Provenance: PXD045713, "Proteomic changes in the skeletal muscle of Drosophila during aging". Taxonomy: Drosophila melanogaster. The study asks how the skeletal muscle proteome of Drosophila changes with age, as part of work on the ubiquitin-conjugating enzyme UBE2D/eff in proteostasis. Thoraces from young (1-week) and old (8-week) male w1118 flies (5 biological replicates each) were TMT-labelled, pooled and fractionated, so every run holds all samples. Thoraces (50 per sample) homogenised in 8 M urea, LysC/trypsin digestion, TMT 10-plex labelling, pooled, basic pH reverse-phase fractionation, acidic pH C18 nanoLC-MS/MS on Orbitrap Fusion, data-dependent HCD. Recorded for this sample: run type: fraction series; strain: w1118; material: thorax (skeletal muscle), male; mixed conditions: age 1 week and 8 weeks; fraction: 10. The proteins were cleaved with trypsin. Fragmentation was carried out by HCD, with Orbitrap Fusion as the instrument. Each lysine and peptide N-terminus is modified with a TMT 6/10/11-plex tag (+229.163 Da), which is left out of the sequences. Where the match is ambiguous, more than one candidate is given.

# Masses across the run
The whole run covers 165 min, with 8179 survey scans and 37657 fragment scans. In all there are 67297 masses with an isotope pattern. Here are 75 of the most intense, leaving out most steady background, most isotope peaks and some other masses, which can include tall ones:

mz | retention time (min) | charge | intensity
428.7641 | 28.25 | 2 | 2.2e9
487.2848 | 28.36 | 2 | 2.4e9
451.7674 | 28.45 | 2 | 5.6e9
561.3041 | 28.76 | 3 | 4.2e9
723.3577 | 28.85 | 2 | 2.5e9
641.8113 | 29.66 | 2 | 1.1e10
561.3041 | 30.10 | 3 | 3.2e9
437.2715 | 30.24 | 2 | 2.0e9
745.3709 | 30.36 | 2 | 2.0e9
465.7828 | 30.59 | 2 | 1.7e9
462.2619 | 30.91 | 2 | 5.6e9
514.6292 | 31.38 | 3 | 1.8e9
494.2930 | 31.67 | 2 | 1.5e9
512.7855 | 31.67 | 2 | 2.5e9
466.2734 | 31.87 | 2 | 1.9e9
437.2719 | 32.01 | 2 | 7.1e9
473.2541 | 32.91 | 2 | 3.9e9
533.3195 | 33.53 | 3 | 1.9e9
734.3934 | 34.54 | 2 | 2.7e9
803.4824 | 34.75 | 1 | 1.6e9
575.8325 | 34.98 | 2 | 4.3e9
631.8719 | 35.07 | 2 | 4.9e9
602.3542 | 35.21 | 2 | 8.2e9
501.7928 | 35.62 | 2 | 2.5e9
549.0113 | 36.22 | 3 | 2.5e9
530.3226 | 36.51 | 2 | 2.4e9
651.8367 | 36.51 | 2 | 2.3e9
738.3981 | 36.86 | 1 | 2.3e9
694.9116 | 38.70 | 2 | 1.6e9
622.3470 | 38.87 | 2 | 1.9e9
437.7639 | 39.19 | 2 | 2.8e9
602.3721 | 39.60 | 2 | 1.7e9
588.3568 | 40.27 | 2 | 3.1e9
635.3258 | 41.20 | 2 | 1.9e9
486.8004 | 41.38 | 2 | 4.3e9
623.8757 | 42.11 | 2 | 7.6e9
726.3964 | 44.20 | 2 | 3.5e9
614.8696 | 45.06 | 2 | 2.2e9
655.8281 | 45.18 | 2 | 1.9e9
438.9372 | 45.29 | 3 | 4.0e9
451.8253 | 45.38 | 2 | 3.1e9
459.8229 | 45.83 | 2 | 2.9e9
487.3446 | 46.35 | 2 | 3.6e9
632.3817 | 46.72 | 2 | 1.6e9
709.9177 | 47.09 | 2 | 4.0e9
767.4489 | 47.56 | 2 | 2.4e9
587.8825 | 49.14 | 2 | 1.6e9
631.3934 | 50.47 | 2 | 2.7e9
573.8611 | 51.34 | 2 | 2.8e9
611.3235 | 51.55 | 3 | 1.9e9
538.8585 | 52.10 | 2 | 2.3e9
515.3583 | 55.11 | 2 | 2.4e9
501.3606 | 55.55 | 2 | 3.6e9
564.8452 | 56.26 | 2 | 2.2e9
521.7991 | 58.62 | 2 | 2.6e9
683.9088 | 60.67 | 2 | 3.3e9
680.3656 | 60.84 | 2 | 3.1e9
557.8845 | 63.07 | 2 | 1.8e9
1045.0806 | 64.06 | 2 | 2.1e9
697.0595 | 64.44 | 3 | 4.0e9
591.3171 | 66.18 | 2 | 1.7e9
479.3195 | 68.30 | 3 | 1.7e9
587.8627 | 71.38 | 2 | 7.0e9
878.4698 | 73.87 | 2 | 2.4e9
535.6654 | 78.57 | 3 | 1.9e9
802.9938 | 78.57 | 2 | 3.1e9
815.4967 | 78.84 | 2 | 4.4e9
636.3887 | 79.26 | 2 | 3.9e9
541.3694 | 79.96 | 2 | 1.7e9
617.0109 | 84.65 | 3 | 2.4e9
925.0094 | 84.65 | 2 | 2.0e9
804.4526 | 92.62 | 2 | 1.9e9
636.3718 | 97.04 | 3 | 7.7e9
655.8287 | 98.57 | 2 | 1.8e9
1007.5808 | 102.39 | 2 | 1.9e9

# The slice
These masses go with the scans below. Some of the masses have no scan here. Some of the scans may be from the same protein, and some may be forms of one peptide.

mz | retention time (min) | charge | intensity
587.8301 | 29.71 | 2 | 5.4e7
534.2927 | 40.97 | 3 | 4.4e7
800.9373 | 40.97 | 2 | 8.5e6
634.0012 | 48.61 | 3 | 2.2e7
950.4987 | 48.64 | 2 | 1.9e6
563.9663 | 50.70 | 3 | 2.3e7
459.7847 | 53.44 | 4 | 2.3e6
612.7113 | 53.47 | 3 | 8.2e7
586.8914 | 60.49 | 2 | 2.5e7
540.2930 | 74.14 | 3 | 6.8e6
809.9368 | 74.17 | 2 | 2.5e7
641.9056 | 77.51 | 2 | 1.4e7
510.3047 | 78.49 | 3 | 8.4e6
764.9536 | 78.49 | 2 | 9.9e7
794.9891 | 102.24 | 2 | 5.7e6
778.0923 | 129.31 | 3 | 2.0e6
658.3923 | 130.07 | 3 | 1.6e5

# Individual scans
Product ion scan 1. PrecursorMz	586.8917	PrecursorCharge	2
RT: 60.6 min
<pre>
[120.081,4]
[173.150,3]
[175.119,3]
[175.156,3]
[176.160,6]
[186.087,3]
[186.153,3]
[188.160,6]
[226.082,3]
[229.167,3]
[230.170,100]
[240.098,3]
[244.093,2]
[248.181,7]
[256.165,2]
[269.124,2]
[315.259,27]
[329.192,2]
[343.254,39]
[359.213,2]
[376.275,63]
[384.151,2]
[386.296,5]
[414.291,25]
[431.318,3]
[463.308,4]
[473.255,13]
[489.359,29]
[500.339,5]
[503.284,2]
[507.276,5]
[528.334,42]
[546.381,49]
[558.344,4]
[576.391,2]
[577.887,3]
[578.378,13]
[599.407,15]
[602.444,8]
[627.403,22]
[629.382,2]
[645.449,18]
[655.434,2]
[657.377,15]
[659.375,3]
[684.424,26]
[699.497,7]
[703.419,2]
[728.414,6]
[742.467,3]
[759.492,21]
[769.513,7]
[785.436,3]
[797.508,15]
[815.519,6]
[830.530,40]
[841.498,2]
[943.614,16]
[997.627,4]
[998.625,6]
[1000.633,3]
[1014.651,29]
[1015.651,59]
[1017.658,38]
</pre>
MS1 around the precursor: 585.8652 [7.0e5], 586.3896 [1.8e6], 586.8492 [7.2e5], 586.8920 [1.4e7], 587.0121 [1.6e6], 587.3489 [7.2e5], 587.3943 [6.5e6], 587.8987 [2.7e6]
Top candidate: LANVGIK (almost certain, 99%)
Ions assigned: {"376.275": "y1", "489.359": "y2", "546.381": "y3", "645.449": "y4", "759.492": "y5", "830.530": "y6", "343.254": "b1", "414.291": "b2", "528.334": "b3", "627.403": "b4", "684.424": "b5", "797.508": "b6", "742.467": "y5-NH3", "315.259": "a1", "386.296": "a2", "500.339": "a3", "599.407": "a4", "769.513": "a6", "577.887": "p-H2O(2+)", "578.378": "p-NH3(2+)", "186.087": "int AN", "230.170": "cleaved tag"}

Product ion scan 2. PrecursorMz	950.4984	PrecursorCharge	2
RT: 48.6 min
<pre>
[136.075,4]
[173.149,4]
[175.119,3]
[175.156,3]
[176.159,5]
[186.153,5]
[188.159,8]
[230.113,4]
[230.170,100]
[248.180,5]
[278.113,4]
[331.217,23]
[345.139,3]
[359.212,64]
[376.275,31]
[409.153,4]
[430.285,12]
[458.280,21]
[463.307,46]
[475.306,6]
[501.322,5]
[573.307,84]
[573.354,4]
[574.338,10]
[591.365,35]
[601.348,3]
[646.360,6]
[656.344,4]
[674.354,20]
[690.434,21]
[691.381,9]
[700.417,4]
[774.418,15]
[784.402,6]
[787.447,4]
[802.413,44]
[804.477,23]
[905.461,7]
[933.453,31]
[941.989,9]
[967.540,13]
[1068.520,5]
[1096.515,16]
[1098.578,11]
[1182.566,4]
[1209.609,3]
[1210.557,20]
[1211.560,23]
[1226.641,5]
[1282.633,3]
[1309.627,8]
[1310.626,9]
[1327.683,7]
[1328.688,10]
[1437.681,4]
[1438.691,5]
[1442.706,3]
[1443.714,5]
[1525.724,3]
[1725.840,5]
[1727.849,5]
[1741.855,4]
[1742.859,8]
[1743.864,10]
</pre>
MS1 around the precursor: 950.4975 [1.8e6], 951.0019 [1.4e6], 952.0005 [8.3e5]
Top candidate: EVDTQMYNVQSK (almost certain, 99%)
Ions assigned: {"376.275": "y1", "463.307": "y2", "591.365": "y3", "690.434": "y4", "804.477": "y5", "967.540": "y6", "1098.578": "y7", "1226.641": "y8", "1327.683": "y9", "1442.706": "y10", "359.212": "b1", "458.280": "b2", "573.307": "b3", "674.354": "b4", "802.413": "b5", "933.453": "b6", "1096.515": "b7", "1210.557": "b8", "1309.627": "b9", "1437.681": "b10", "573.354": "y3-H2O", "574.338": "y3-NH3", "787.447": "y5-NH3", "1209.609": "y8-NH3", "656.344": "b4-H2O", "784.402": "b5-H2O", "331.217": "a1", "430.285": "a2", "646.360": "a4", "774.418": "a5", "905.461": "a6", "1068.520": "a7", "1182.566": "a8", "941.989": "p-NH3(2+)", "230.113": "int TQ", "278.113": "int YN", "345.139": "int DTQ", "409.153": "int MYN", "136.075": "Y immonium", "230.170": "cleaved tag", "1211.560": "b8 13C", "1310.626": "b9 13C", "1328.688": "y9 13C", "1438.691": "b10 13C"}

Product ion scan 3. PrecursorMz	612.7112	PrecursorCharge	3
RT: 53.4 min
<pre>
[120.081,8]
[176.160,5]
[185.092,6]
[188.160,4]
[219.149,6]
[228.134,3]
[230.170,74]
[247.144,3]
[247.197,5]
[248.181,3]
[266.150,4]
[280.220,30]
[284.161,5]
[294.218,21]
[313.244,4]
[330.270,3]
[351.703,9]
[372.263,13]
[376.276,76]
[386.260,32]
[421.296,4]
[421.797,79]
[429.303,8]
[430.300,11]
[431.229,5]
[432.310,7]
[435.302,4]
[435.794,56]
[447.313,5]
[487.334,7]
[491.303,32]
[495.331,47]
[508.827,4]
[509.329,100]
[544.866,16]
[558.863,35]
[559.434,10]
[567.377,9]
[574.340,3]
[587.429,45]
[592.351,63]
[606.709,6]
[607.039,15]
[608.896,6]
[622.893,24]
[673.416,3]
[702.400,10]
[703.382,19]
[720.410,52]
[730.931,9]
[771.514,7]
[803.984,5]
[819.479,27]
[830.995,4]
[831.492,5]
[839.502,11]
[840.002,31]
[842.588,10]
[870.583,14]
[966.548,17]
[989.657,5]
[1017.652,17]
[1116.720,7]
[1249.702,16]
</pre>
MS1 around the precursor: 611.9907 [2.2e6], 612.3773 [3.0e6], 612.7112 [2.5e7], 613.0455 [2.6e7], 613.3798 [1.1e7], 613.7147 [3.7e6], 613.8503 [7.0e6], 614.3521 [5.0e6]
Top candidate: KPSVFVQTDK (almost certain, 99%)
Ions assigned: {"376.276": "y1", "491.303": "y2", "592.351": "y3", "720.410": "y4", "819.479": "y5", "966.548": "y6", "1249.702": "y9", "587.429": "b1", "294.218": "b1(2+)", "771.514": "b3", "386.260": "b3(2+)", "870.583": "b4", "435.794": "b4(2+)", "1017.652": "b5", "509.329": "b5(2+)", "1116.720": "b6", "558.863": "b6(2+)", "622.893": "b7(2+)", "673.416": "b8(2+)", "730.931": "b9(2+)", "574.340": "y3-H2O", "702.400": "y4-H2O", "703.382": "y4-NH3", "351.703": "y4-H2O(2+)", "559.434": "a1", "842.588": "a4", "989.657": "a5", "606.709": "p-H2O(3+)", "607.039": "p-NH3(3+)", "185.092": "int PS", "219.149": "int VF-CO", "228.134": "int VQ", "247.144": "int VF", "266.150": "int PSV-H2O", "284.161": "int PSV", "431.229": "int PSVF", "120.081": "F immonium", "230.170": "cleaved tag"}

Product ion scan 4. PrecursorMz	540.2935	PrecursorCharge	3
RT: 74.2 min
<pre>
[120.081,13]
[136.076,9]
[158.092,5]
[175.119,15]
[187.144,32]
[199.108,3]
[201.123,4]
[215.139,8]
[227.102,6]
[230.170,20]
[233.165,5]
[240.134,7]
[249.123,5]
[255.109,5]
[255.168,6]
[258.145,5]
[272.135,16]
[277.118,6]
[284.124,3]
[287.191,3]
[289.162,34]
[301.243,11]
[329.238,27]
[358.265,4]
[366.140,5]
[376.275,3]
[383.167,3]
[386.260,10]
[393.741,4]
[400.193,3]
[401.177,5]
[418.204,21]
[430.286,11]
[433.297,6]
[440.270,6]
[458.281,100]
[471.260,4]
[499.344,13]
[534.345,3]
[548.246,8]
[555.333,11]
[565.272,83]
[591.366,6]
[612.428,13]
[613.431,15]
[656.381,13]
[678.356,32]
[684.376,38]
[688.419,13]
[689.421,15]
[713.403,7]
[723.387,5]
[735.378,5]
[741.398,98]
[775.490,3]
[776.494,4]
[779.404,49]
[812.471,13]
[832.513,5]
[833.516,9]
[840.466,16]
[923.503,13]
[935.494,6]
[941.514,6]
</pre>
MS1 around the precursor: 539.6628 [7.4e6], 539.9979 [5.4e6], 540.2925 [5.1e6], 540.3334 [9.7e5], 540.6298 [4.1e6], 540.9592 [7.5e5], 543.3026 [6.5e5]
Top candidate: VEPEGVTLFENR (almost certain, 99%)
Ions assigned: {"175.119": "y1", "289.162": "y2", "418.204": "y3", "565.272": "y4", "678.356": "y5", "779.404": "y6", "935.494": "y8", "329.238": "b1", "458.281": "b2", "555.333": "b3", "684.376": "b4", "741.398": "b5", "840.466": "b6", "941.514": "b7", "158.092": "y1-NH3", "272.135": "y2-NH3", "400.193": "y3-H2O", "401.177": "y3-NH3", "548.246": "y4-NH3", "440.270": "b2-H2O", "723.387": "b5-H2O", "923.503": "b7-H2O", "301.243": "a1", "430.286": "a2", "656.381": "a4", "713.403": "a5", "812.471": "a6", "187.144": "int TL-CO", "199.108": "int EP-CO", "201.123": "int VT", "215.139": "int TL", "227.102": "int EP", "240.134": "int GVT-H2O", "249.123": "int FE-CO", "258.145": "int GVT", "277.118": "int FE", "284.124": "int PEG", "120.081": "F immonium", "230.170": "cleaved tag"}

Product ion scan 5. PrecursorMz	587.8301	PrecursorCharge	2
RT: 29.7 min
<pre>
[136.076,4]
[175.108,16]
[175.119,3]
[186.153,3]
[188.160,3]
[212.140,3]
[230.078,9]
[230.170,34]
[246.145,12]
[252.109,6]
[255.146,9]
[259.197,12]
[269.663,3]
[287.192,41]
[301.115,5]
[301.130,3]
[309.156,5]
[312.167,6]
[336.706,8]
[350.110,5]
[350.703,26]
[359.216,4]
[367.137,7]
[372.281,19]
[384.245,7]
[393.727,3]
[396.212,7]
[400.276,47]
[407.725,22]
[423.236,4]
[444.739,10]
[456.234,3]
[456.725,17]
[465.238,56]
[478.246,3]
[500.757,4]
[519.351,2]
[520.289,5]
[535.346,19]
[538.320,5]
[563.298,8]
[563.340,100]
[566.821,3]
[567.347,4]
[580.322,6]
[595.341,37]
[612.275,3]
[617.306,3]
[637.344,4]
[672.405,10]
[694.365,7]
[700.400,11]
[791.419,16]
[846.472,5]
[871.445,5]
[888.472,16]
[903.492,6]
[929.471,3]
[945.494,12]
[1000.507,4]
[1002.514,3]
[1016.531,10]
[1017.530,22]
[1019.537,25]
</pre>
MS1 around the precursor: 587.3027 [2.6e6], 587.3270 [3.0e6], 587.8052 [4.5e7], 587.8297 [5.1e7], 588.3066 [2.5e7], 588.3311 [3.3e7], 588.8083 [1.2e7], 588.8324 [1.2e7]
Top candidate: GPPGGPPGGPR (almost certain, 99%)
Ions assigned: {"175.119": "y1", "580.322": "y6", "637.344": "y7", "694.365": "y8", "791.419": "y9", "396.212": "y9(2+)", "888.472": "y10", "444.739": "y10(2+)", "287.192": "b1", "384.245": "b2", "538.320": "b4", "595.341": "b5", "846.472": "b8", "903.492": "b9", "255.146": "y2-NH3", "312.167": "y3-NH3", "563.298": "y6-NH3", "871.445": "y10-NH3", "259.197": "a1", "567.347": "a5", "309.156": "int PPGG", "230.170": "cleaved tag"}

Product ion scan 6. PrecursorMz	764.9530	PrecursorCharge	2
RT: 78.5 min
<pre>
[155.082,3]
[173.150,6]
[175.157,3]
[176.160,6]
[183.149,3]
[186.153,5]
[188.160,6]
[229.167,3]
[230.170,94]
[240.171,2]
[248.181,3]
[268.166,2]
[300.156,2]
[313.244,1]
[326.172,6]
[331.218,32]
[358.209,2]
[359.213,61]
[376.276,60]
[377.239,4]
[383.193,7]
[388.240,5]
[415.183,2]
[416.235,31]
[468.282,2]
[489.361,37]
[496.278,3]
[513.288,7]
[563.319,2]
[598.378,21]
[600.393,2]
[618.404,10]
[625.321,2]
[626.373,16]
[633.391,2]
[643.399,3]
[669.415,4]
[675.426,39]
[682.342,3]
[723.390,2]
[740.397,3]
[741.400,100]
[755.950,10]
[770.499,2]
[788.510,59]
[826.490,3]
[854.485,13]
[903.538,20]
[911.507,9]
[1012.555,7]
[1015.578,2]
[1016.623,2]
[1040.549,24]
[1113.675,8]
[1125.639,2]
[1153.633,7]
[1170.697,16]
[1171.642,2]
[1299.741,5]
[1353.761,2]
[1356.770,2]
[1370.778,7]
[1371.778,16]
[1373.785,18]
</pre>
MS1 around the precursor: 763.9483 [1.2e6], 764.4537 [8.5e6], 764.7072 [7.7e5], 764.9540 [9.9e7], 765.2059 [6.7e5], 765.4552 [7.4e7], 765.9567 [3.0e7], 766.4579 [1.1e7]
Top candidate: EGPIDLGEIK (almost certain, 99%)
Ions assigned: {"376.276": "y1", "489.361": "y2", "618.404": "y3", "675.426": "y4", "788.510": "y5", "903.538": "y6", "1016.623": "y7", "1113.675": "y8", "1170.697": "y9", "359.213": "b1", "416.235": "b2", "513.288": "b3", "626.373": "b4", "741.400": "b5", "854.485": "b6", "911.507": "b7", "1040.549": "b8", "1153.633": "b9", "600.393": "y3-H2O", "770.499": "y5-H2O", "723.390": "b5-H2O", "331.218": "a1", "388.240": "a2", "598.378": "a4", "826.490": "a6", "1012.555": "a8", "1125.639": "a9", "755.950": "p-H2O(2+)", "155.082": "int GP", "268.166": "int GPI", "300.156": "int LGE", "326.172": "int PID", "383.193": "int GPID", "415.183": "int DLGE", "496.278": "int PIDLG", "625.321": "int PIDLGE", "230.170": "cleaved tag"}

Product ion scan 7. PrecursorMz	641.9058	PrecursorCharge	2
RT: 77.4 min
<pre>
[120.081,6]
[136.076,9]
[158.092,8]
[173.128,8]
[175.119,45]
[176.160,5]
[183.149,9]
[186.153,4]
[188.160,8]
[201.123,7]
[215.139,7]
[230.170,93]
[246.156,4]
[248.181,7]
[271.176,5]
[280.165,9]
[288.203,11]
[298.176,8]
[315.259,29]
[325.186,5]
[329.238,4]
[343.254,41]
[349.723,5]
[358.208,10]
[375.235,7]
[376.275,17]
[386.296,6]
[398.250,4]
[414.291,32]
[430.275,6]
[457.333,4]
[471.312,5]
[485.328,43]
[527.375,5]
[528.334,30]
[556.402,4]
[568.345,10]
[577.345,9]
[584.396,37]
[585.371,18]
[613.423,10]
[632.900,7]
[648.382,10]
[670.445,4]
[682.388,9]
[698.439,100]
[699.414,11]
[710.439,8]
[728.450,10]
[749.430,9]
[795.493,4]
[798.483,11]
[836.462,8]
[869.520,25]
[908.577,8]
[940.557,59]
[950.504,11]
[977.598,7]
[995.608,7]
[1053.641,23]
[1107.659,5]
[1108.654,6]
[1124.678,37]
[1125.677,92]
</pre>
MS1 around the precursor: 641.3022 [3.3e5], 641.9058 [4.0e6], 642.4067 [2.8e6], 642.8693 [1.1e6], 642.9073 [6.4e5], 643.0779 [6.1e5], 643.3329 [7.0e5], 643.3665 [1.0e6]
Top candidate: LAAVNPISIR (almost certain, 99%)
Ions assigned: {"175.119": "y1", "288.203": "y2", "375.235": "y3", "585.371": "y5", "699.414": "y6", "798.483": "y7", "869.520": "y8", "940.557": "y9", "343.254": "b1", "414.291": "b2", "485.328": "b3", "584.396": "b4", "698.439": "b5", "795.493": "b6", "908.577": "b7", "995.608": "b8", "158.092": "y1-NH3", "271.176": "y2-NH3", "358.208": "y3-NH3", "568.345": "y5-NH3", "682.388": "y6-NH3", "977.598": "b8-H2O", "315.259": "a1", "386.296": "a2", "457.333": "a3", "556.402": "a4", "670.445": "a5", "632.900": "p-H2O(2+)", "173.128": "int IS-CO", "201.123": "int IS", "280.165": "int PIS-H2O", "298.176": "int PIS", "325.186": "int NPI", "230.170": "cleaved tag"}

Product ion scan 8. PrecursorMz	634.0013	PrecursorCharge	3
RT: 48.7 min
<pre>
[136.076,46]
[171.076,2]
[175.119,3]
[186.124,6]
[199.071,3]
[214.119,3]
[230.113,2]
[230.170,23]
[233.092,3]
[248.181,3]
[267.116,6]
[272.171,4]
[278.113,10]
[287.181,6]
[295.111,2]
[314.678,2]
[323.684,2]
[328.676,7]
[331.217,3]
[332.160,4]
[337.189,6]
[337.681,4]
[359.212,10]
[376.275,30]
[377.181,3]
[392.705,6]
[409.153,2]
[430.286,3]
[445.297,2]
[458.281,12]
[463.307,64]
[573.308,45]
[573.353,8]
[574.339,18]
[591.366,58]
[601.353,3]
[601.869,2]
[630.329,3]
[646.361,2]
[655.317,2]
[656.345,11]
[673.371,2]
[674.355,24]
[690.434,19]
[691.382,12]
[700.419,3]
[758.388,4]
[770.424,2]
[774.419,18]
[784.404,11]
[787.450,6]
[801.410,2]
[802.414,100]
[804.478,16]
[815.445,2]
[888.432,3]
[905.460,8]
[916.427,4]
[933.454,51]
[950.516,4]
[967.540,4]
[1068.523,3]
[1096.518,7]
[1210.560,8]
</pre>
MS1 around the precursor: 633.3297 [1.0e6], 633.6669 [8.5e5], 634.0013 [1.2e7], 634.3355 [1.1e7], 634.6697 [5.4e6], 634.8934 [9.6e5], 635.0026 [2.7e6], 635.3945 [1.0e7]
Same neutral mass as scan 2, at another charge and at about the same time. Shared peaks include that scan's b7, b8, y1, y2, y3, y4, y5 and y6.
Top candidate: EVDTQMYNVQSK (almost certain, 99%)
Ions assigned: {"376.275": "y1", "463.307": "y2", "591.366": "y3", "690.434": "y4", "804.478": "y5", "967.540": "y6", "359.212": "b1", "458.281": "b2", "573.308": "b3", "674.355": "b4", "802.414": "b5", "933.454": "b6", "1096.518": "b7", "1210.560": "b8", "445.297": "y2-H2O", "573.353": "y3-H2O", "574.339": "y3-NH3", "287.181": "y3-H2O(2+)", "787.450": "y5-NH3", "950.516": "y6-NH3", "656.345": "b4-H2O", "784.404": "b5-H2O", "916.427": "b6-NH3", "331.217": "a1", "430.286": "a2", "646.361": "a4", "774.419": "a5", "905.460": "a6", "1068.523": "a7", "186.124": "int NV-CO", "214.119": "int NV", "230.113": "int TQ", "267.116": "int MY-CO", "278.113": "int YN", "295.111": "int MY", "377.181": "int YNV", "409.153": "int MYN", "136.076": "Y immonium", "230.170": "cleaved tag"}

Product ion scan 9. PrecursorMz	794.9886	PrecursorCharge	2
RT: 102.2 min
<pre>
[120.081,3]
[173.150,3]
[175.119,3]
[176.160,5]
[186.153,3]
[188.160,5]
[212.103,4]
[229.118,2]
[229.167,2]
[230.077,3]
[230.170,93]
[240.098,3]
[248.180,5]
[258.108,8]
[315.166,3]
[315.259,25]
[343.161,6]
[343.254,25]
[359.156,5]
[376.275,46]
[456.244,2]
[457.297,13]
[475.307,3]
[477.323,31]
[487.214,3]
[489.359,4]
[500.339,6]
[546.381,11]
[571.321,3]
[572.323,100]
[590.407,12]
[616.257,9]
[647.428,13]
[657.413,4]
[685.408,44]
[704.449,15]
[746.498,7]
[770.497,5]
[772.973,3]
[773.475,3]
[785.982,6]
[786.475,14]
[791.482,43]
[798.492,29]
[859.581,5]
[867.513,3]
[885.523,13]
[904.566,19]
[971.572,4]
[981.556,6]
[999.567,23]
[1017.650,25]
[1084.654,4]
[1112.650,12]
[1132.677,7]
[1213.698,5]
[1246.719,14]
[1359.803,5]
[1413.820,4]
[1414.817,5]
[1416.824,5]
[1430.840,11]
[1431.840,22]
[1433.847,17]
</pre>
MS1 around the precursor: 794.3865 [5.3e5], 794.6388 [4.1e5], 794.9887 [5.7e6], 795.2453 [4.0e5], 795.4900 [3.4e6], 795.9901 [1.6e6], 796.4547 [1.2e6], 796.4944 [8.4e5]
Top candidate: INDLISNITK (almost certain, 99%)
Ions assigned: {"376.275": "y1", "477.323": "y2", "590.407": "y3", "704.449": "y4", "791.482": "y5", "904.566": "y6", "1017.650": "y7", "1132.677": "y8", "1246.719": "y9", "343.254": "b1", "457.297": "b2", "572.323": "b3", "685.408": "b4", "798.492": "b5", "885.523": "b6", "999.567": "b7", "1112.650": "b8", "1213.698": "b9", "773.475": "y5-H2O", "867.513": "b6-H2O", "981.556": "b7-H2O", "315.259": "a1", "657.413": "a4", "770.497": "a5", "971.572": "a7", "1084.654": "a8", "785.982": "p-H2O(2+)", "786.475": "p-NH3(2+)", "229.118": "int DL", "230.077": "int ND", "315.166": "int ISN", "343.161": "int NDL", "456.244": "int NDLI", "230.170": "cleaved tag"}

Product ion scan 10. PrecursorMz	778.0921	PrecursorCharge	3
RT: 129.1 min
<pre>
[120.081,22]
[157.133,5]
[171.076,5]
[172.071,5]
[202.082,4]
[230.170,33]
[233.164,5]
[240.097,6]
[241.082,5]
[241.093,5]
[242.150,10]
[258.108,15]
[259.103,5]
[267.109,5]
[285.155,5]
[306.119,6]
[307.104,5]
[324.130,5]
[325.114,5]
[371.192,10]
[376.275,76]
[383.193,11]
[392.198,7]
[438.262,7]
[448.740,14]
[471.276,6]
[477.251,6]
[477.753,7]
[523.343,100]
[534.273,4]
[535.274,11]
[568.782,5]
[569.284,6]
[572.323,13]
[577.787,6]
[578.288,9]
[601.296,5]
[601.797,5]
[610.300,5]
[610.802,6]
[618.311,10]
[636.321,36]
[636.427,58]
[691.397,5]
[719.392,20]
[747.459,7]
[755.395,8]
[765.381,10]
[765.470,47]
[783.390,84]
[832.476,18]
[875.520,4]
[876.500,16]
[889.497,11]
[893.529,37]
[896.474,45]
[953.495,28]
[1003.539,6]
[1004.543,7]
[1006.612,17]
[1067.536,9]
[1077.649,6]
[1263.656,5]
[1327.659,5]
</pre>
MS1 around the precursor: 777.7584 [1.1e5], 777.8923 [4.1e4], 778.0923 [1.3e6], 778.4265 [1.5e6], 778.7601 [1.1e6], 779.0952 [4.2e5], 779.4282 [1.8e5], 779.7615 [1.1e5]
Top candidate: M[Oxidation]SATFIGNSTAIQELFK (about even, 60%) or M[Oxidation]SATFIGNSTAIQEIFK (about even, 40%)
Ions assigned under the best match: {"376.275": "y1", "523.343": "y2", "636.427": "y3", "765.470": "y4", "893.529": "y5", "1006.612": "y6", "1077.649": "y7", "535.274": "b3", "636.321": "b4", "783.390": "b5", "896.474": "b6", "953.495": "b7", "1067.536": "b8", "747.459": "y4-H2O", "875.520": "y5-H2O", "876.500": "y5-NH3", "438.262": "y5-H2O(2+)", "471.276": "b3-CH4SO", "572.323": "b4-CH4SO", "618.311": "b4-H2O", "719.392": "b5-CH4SO", "765.381": "b5-H2O", "832.476": "b6-CH4SO", "889.497": "b7-CH4SO", "1003.539": "b8-CH4SO", "755.395": "a5", "172.071": "int GN", "202.082": "int NS", "240.097": "int QE-H2O", "241.093": "int GNS-H2O", "242.150": "int IQ", "258.108": "int QE", "259.103": "int GNS", "285.155": "int IGN", "371.192": "int IQE", "120.081": "F immonium", "230.170": "cleaved tag", "1004.543": "b8-CH4SO 13C"}

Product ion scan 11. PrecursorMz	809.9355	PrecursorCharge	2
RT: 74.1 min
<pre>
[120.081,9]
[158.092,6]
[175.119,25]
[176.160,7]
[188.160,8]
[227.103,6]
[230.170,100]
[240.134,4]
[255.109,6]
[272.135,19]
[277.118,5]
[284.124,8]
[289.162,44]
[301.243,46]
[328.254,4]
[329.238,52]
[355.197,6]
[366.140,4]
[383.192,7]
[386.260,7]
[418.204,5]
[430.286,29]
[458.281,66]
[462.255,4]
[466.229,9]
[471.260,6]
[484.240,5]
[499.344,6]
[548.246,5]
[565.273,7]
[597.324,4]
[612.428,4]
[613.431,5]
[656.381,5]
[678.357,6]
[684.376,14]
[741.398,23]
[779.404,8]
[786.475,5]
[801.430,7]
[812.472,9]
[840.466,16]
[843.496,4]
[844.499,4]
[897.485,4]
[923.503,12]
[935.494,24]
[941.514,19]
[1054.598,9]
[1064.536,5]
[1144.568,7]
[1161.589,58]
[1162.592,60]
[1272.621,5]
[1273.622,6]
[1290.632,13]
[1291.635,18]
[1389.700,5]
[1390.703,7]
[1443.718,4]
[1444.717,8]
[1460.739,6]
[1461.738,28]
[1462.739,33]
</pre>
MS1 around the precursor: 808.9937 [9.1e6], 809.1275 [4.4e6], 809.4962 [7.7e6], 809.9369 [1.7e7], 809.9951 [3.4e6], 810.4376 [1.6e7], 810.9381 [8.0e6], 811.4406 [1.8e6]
The same neutral mass as scan 4, in a different charge state and at about the same time. Recurring here: scan 4's b7, y1, y2, y3, y4, y5, y6 and y8.
Top candidate: VEPEGVTLFENR (almost certain, 99%)
Ions assigned: {"175.119": "y1", "289.162": "y2", "418.204": "y3", "565.273": "y4", "678.357": "y5", "779.404": "y6", "935.494": "y8", "1064.536": "y9", "1161.589": "y10", "1290.632": "y11", "329.238": "b1", "458.281": "b2", "684.376": "b4", "741.398": "b5", "840.466": "b6", "941.514": "b7", "1054.598": "b8", "158.092": "y1-NH3", "272.135": "y2-NH3", "548.246": "y4-NH3", "1144.568": "y10-NH3", "1272.621": "y11-H2O", "923.503": "b7-H2O", "301.243": "a1", "430.286": "a2", "656.381": "a4", "812.472": "a6", "227.103": "int EP", "277.118": "int FE", "284.124": "int PEG", "383.192": "int PEGV", "484.240": "int PEGVT", "597.324": "int PEGVTL", "120.081": "F immonium", "230.170": "cleaved tag", "1162.592": "y10 13C", "1273.622": "y11-H2O 13C", "1291.635": "y11 13C"}

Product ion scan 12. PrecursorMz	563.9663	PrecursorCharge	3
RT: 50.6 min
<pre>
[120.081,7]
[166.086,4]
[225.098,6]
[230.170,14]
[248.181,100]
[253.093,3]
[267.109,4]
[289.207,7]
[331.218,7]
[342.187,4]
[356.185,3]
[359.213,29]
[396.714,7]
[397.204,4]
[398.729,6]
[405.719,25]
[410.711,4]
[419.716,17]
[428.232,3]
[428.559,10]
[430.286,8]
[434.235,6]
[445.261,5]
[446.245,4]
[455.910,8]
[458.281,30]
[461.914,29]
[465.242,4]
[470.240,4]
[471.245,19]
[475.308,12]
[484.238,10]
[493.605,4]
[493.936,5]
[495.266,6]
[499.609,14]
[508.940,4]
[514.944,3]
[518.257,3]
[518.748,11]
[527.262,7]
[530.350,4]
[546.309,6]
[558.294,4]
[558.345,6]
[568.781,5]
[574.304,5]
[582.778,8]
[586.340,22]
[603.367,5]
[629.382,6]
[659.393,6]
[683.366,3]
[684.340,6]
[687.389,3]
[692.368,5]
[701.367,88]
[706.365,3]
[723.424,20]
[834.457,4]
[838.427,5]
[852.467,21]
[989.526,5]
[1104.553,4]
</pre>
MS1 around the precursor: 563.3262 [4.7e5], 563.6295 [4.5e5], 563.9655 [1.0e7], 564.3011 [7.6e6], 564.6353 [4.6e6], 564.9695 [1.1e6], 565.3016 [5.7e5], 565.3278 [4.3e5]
Top candidate: unknown

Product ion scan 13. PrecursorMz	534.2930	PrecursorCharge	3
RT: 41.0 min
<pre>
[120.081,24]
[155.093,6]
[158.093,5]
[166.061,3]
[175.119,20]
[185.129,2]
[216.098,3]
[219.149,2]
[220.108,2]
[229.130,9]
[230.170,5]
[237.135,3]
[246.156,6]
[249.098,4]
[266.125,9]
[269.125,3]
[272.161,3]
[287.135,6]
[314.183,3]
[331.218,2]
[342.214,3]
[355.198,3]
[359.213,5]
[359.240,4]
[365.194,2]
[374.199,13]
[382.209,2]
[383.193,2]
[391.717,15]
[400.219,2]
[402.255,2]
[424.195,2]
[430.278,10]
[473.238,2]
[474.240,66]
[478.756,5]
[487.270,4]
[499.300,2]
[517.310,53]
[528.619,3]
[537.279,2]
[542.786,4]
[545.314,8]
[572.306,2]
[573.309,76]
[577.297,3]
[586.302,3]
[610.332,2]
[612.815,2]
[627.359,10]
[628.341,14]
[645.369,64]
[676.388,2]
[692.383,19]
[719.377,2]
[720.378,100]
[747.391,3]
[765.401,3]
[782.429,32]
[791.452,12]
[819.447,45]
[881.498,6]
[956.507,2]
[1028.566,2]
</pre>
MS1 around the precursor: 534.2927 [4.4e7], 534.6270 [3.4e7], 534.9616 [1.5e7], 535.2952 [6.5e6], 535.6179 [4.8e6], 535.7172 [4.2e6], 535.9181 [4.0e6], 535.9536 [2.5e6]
Top candidate: EDVFVHQSAIAR (almost certain, 99%)
Ions assigned: {"175.119": "y1", "246.156": "y2", "359.240": "y3", "430.278": "y4", "517.310": "y5", "645.369": "y6", "782.429": "y7", "391.717": "y7(2+)", "881.498": "y8", "1028.566": "y9", "359.213": "b1", "474.240": "b2", "573.309": "b3", "720.378": "b4", "819.447": "b5", "956.507": "b6", "478.756": "b6(2+)", "542.786": "b7(2+)", "586.302": "b8(2+)", "158.093": "y1-NH3", "229.130": "y2-NH3", "342.214": "y3-NH3", "499.300": "y5-H2O", "627.359": "y6-H2O", "628.341": "y6-NH3", "314.183": "y6-H2O(2+)", "765.401": "y7-NH3", "577.297": "b8-H2O(2+)", "612.815": "b9-H2O(2+)", "331.218": "a1", "545.314": "a3", "692.383": "a4", "791.452": "a5", "528.619": "p-NH3(3+)", "185.129": "int AI", "216.098": "int QS", "237.135": "int VH", "266.125": "int HQ", "269.125": "int QSA-H2O", "272.161": "int SAI", "287.135": "int QSA", "365.194": "int VHQ", "400.219": "int QSAI", "424.195": "int HQSA", "120.081": "F immonium", "230.170": "cleaved tag"}

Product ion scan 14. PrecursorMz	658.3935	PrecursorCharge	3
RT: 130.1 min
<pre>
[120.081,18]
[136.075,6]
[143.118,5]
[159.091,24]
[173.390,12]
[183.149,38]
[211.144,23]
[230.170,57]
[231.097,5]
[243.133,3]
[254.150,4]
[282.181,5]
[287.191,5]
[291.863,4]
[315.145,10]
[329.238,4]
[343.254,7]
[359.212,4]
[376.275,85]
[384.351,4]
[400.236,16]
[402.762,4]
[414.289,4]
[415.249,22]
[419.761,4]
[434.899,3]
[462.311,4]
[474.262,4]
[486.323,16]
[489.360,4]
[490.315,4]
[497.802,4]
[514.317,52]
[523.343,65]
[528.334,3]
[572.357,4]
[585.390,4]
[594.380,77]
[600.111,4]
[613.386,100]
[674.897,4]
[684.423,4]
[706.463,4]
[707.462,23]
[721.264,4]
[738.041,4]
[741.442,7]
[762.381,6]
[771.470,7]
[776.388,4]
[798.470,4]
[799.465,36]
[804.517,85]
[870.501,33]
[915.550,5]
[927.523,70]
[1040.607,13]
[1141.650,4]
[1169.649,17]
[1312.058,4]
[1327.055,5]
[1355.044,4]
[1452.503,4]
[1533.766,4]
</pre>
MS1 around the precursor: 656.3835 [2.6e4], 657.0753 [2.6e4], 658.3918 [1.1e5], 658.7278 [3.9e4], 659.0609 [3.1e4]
Top candidate: GQVVWAGLEPLAFK (almost certain, 99%)
Ions assigned: {"376.275": "y1", "523.343": "y2", "594.380": "y3", "707.462": "y4", "804.517": "y5", "402.762": "y5(2+)", "287.191": "b1", "415.249": "b2", "514.317": "b3", "613.386": "b4", "799.465": "b5", "870.501": "b6", "927.523": "b7", "1040.607": "b8", "1169.649": "b9", "915.550": "y6-H2O", "486.323": "a3", "585.390": "a4", "771.470": "a5", "1141.650": "a9", "183.149": "int PL-CO", "211.144": "int PL", "243.133": "int LE", "282.181": "int PLA", "315.145": "int WAG", "120.081": "F immonium", "159.091": "W immonium", "230.170": "cleaved tag"}

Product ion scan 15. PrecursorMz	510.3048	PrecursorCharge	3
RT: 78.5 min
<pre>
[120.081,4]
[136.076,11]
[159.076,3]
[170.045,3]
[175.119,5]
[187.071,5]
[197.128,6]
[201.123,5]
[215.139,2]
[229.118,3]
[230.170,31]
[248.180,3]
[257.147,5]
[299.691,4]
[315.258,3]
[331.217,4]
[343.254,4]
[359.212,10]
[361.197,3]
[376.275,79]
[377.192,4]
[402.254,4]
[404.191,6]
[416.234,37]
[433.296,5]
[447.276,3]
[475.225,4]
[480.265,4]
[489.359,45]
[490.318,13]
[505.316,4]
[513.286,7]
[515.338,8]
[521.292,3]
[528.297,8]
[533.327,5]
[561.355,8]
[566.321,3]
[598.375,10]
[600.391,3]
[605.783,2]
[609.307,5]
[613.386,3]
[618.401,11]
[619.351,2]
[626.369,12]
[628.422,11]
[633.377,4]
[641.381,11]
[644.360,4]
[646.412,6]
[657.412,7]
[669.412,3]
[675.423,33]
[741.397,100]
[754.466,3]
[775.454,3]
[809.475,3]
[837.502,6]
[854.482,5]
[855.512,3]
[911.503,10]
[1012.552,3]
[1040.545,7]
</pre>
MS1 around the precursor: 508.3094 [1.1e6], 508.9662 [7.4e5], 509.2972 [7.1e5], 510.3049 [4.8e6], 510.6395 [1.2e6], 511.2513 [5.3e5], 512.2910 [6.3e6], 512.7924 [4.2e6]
Same neutral mass as scan 6, in a different charge state and at about the same time. Shared peaks include that scan's b5, b6, b7, b8, y1, y2, y3 and y4.
Top candidate: EGPIDLGEIK (almost certain, 99%)
Ions assigned: {"376.275": "y1", "489.359": "y2", "618.401": "y3", "675.423": "y4", "359.212": "b1", "416.234": "b2", "513.286": "b3", "626.369": "b4", "741.397": "b5", "854.482": "b6", "911.503": "b7", "1040.545": "b8", "600.391": "y3-H2O", "657.412": "y4-H2O", "331.217": "a1", "598.375": "a4", "1012.552": "a8", "159.076": "int GE-CO", "187.071": "int GE", "201.123": "int ID-CO", "229.118": "int ID", "230.170": "cleaved tag"}

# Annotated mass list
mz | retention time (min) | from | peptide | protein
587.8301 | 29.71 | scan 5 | GPPGGPPGGPR | yps
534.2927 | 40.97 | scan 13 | EDVFVHQSAIAR | yps
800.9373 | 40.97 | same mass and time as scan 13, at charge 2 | EDVFVHQSAIAR | yps
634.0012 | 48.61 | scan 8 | EVDTQMYNVQSK | a variant or close relative of betaTub56D
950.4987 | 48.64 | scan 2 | EVDTQMYNVQSK | a variant or close relative of betaTub56D
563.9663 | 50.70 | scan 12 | unknown | -
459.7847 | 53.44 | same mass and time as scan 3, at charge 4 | KPSVFVQTDK | Tep2
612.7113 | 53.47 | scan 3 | KPSVFVQTDK | Tep2
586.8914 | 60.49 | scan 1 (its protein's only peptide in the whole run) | LANVGIK | Gmppa (rests on one peptide)
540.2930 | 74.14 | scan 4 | VEPEGVTLFENR | Tep2
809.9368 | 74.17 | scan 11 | VEPEGVTLFENR | Tep2
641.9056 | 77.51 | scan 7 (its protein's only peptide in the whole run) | LAAVNPISIR | Oadh (rests on one peptide)
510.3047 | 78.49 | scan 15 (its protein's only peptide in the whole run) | EGPIDLGEIK | Uch-L5 (rests on one peptide)
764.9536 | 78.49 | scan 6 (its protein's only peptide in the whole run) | EGPIDLGEIK | Uch-L5 (rests on one peptide)
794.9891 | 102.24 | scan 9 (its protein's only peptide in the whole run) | INDLISNITK | HUWE1 (rests on one peptide)
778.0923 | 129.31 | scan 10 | M[Oxidation]SATFIGNSTAIQELFK (I or L uncertain) | betaTub56D (or a close relative)
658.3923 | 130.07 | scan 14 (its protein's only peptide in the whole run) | GQVVWAGLEPLAFK | Svil (rests on one peptide)

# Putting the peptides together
- Scans 2, 8 and 10: 2 peptides of Tubulin beta-1 chain (betaTub56D, Q24560) or of its close relatives.
- Scans 3, 4 and 11: 2 peptides of CD109 antigen (Tep2, Q9NFV7). These scans cover residues 113-122 and 855-866 of its 1420 residues.
- Scans 5 and 13: 2 peptides of LD37574p (yps, Q95RE4). These scans cover residues 85-96 and 205-215 of its 352 residues.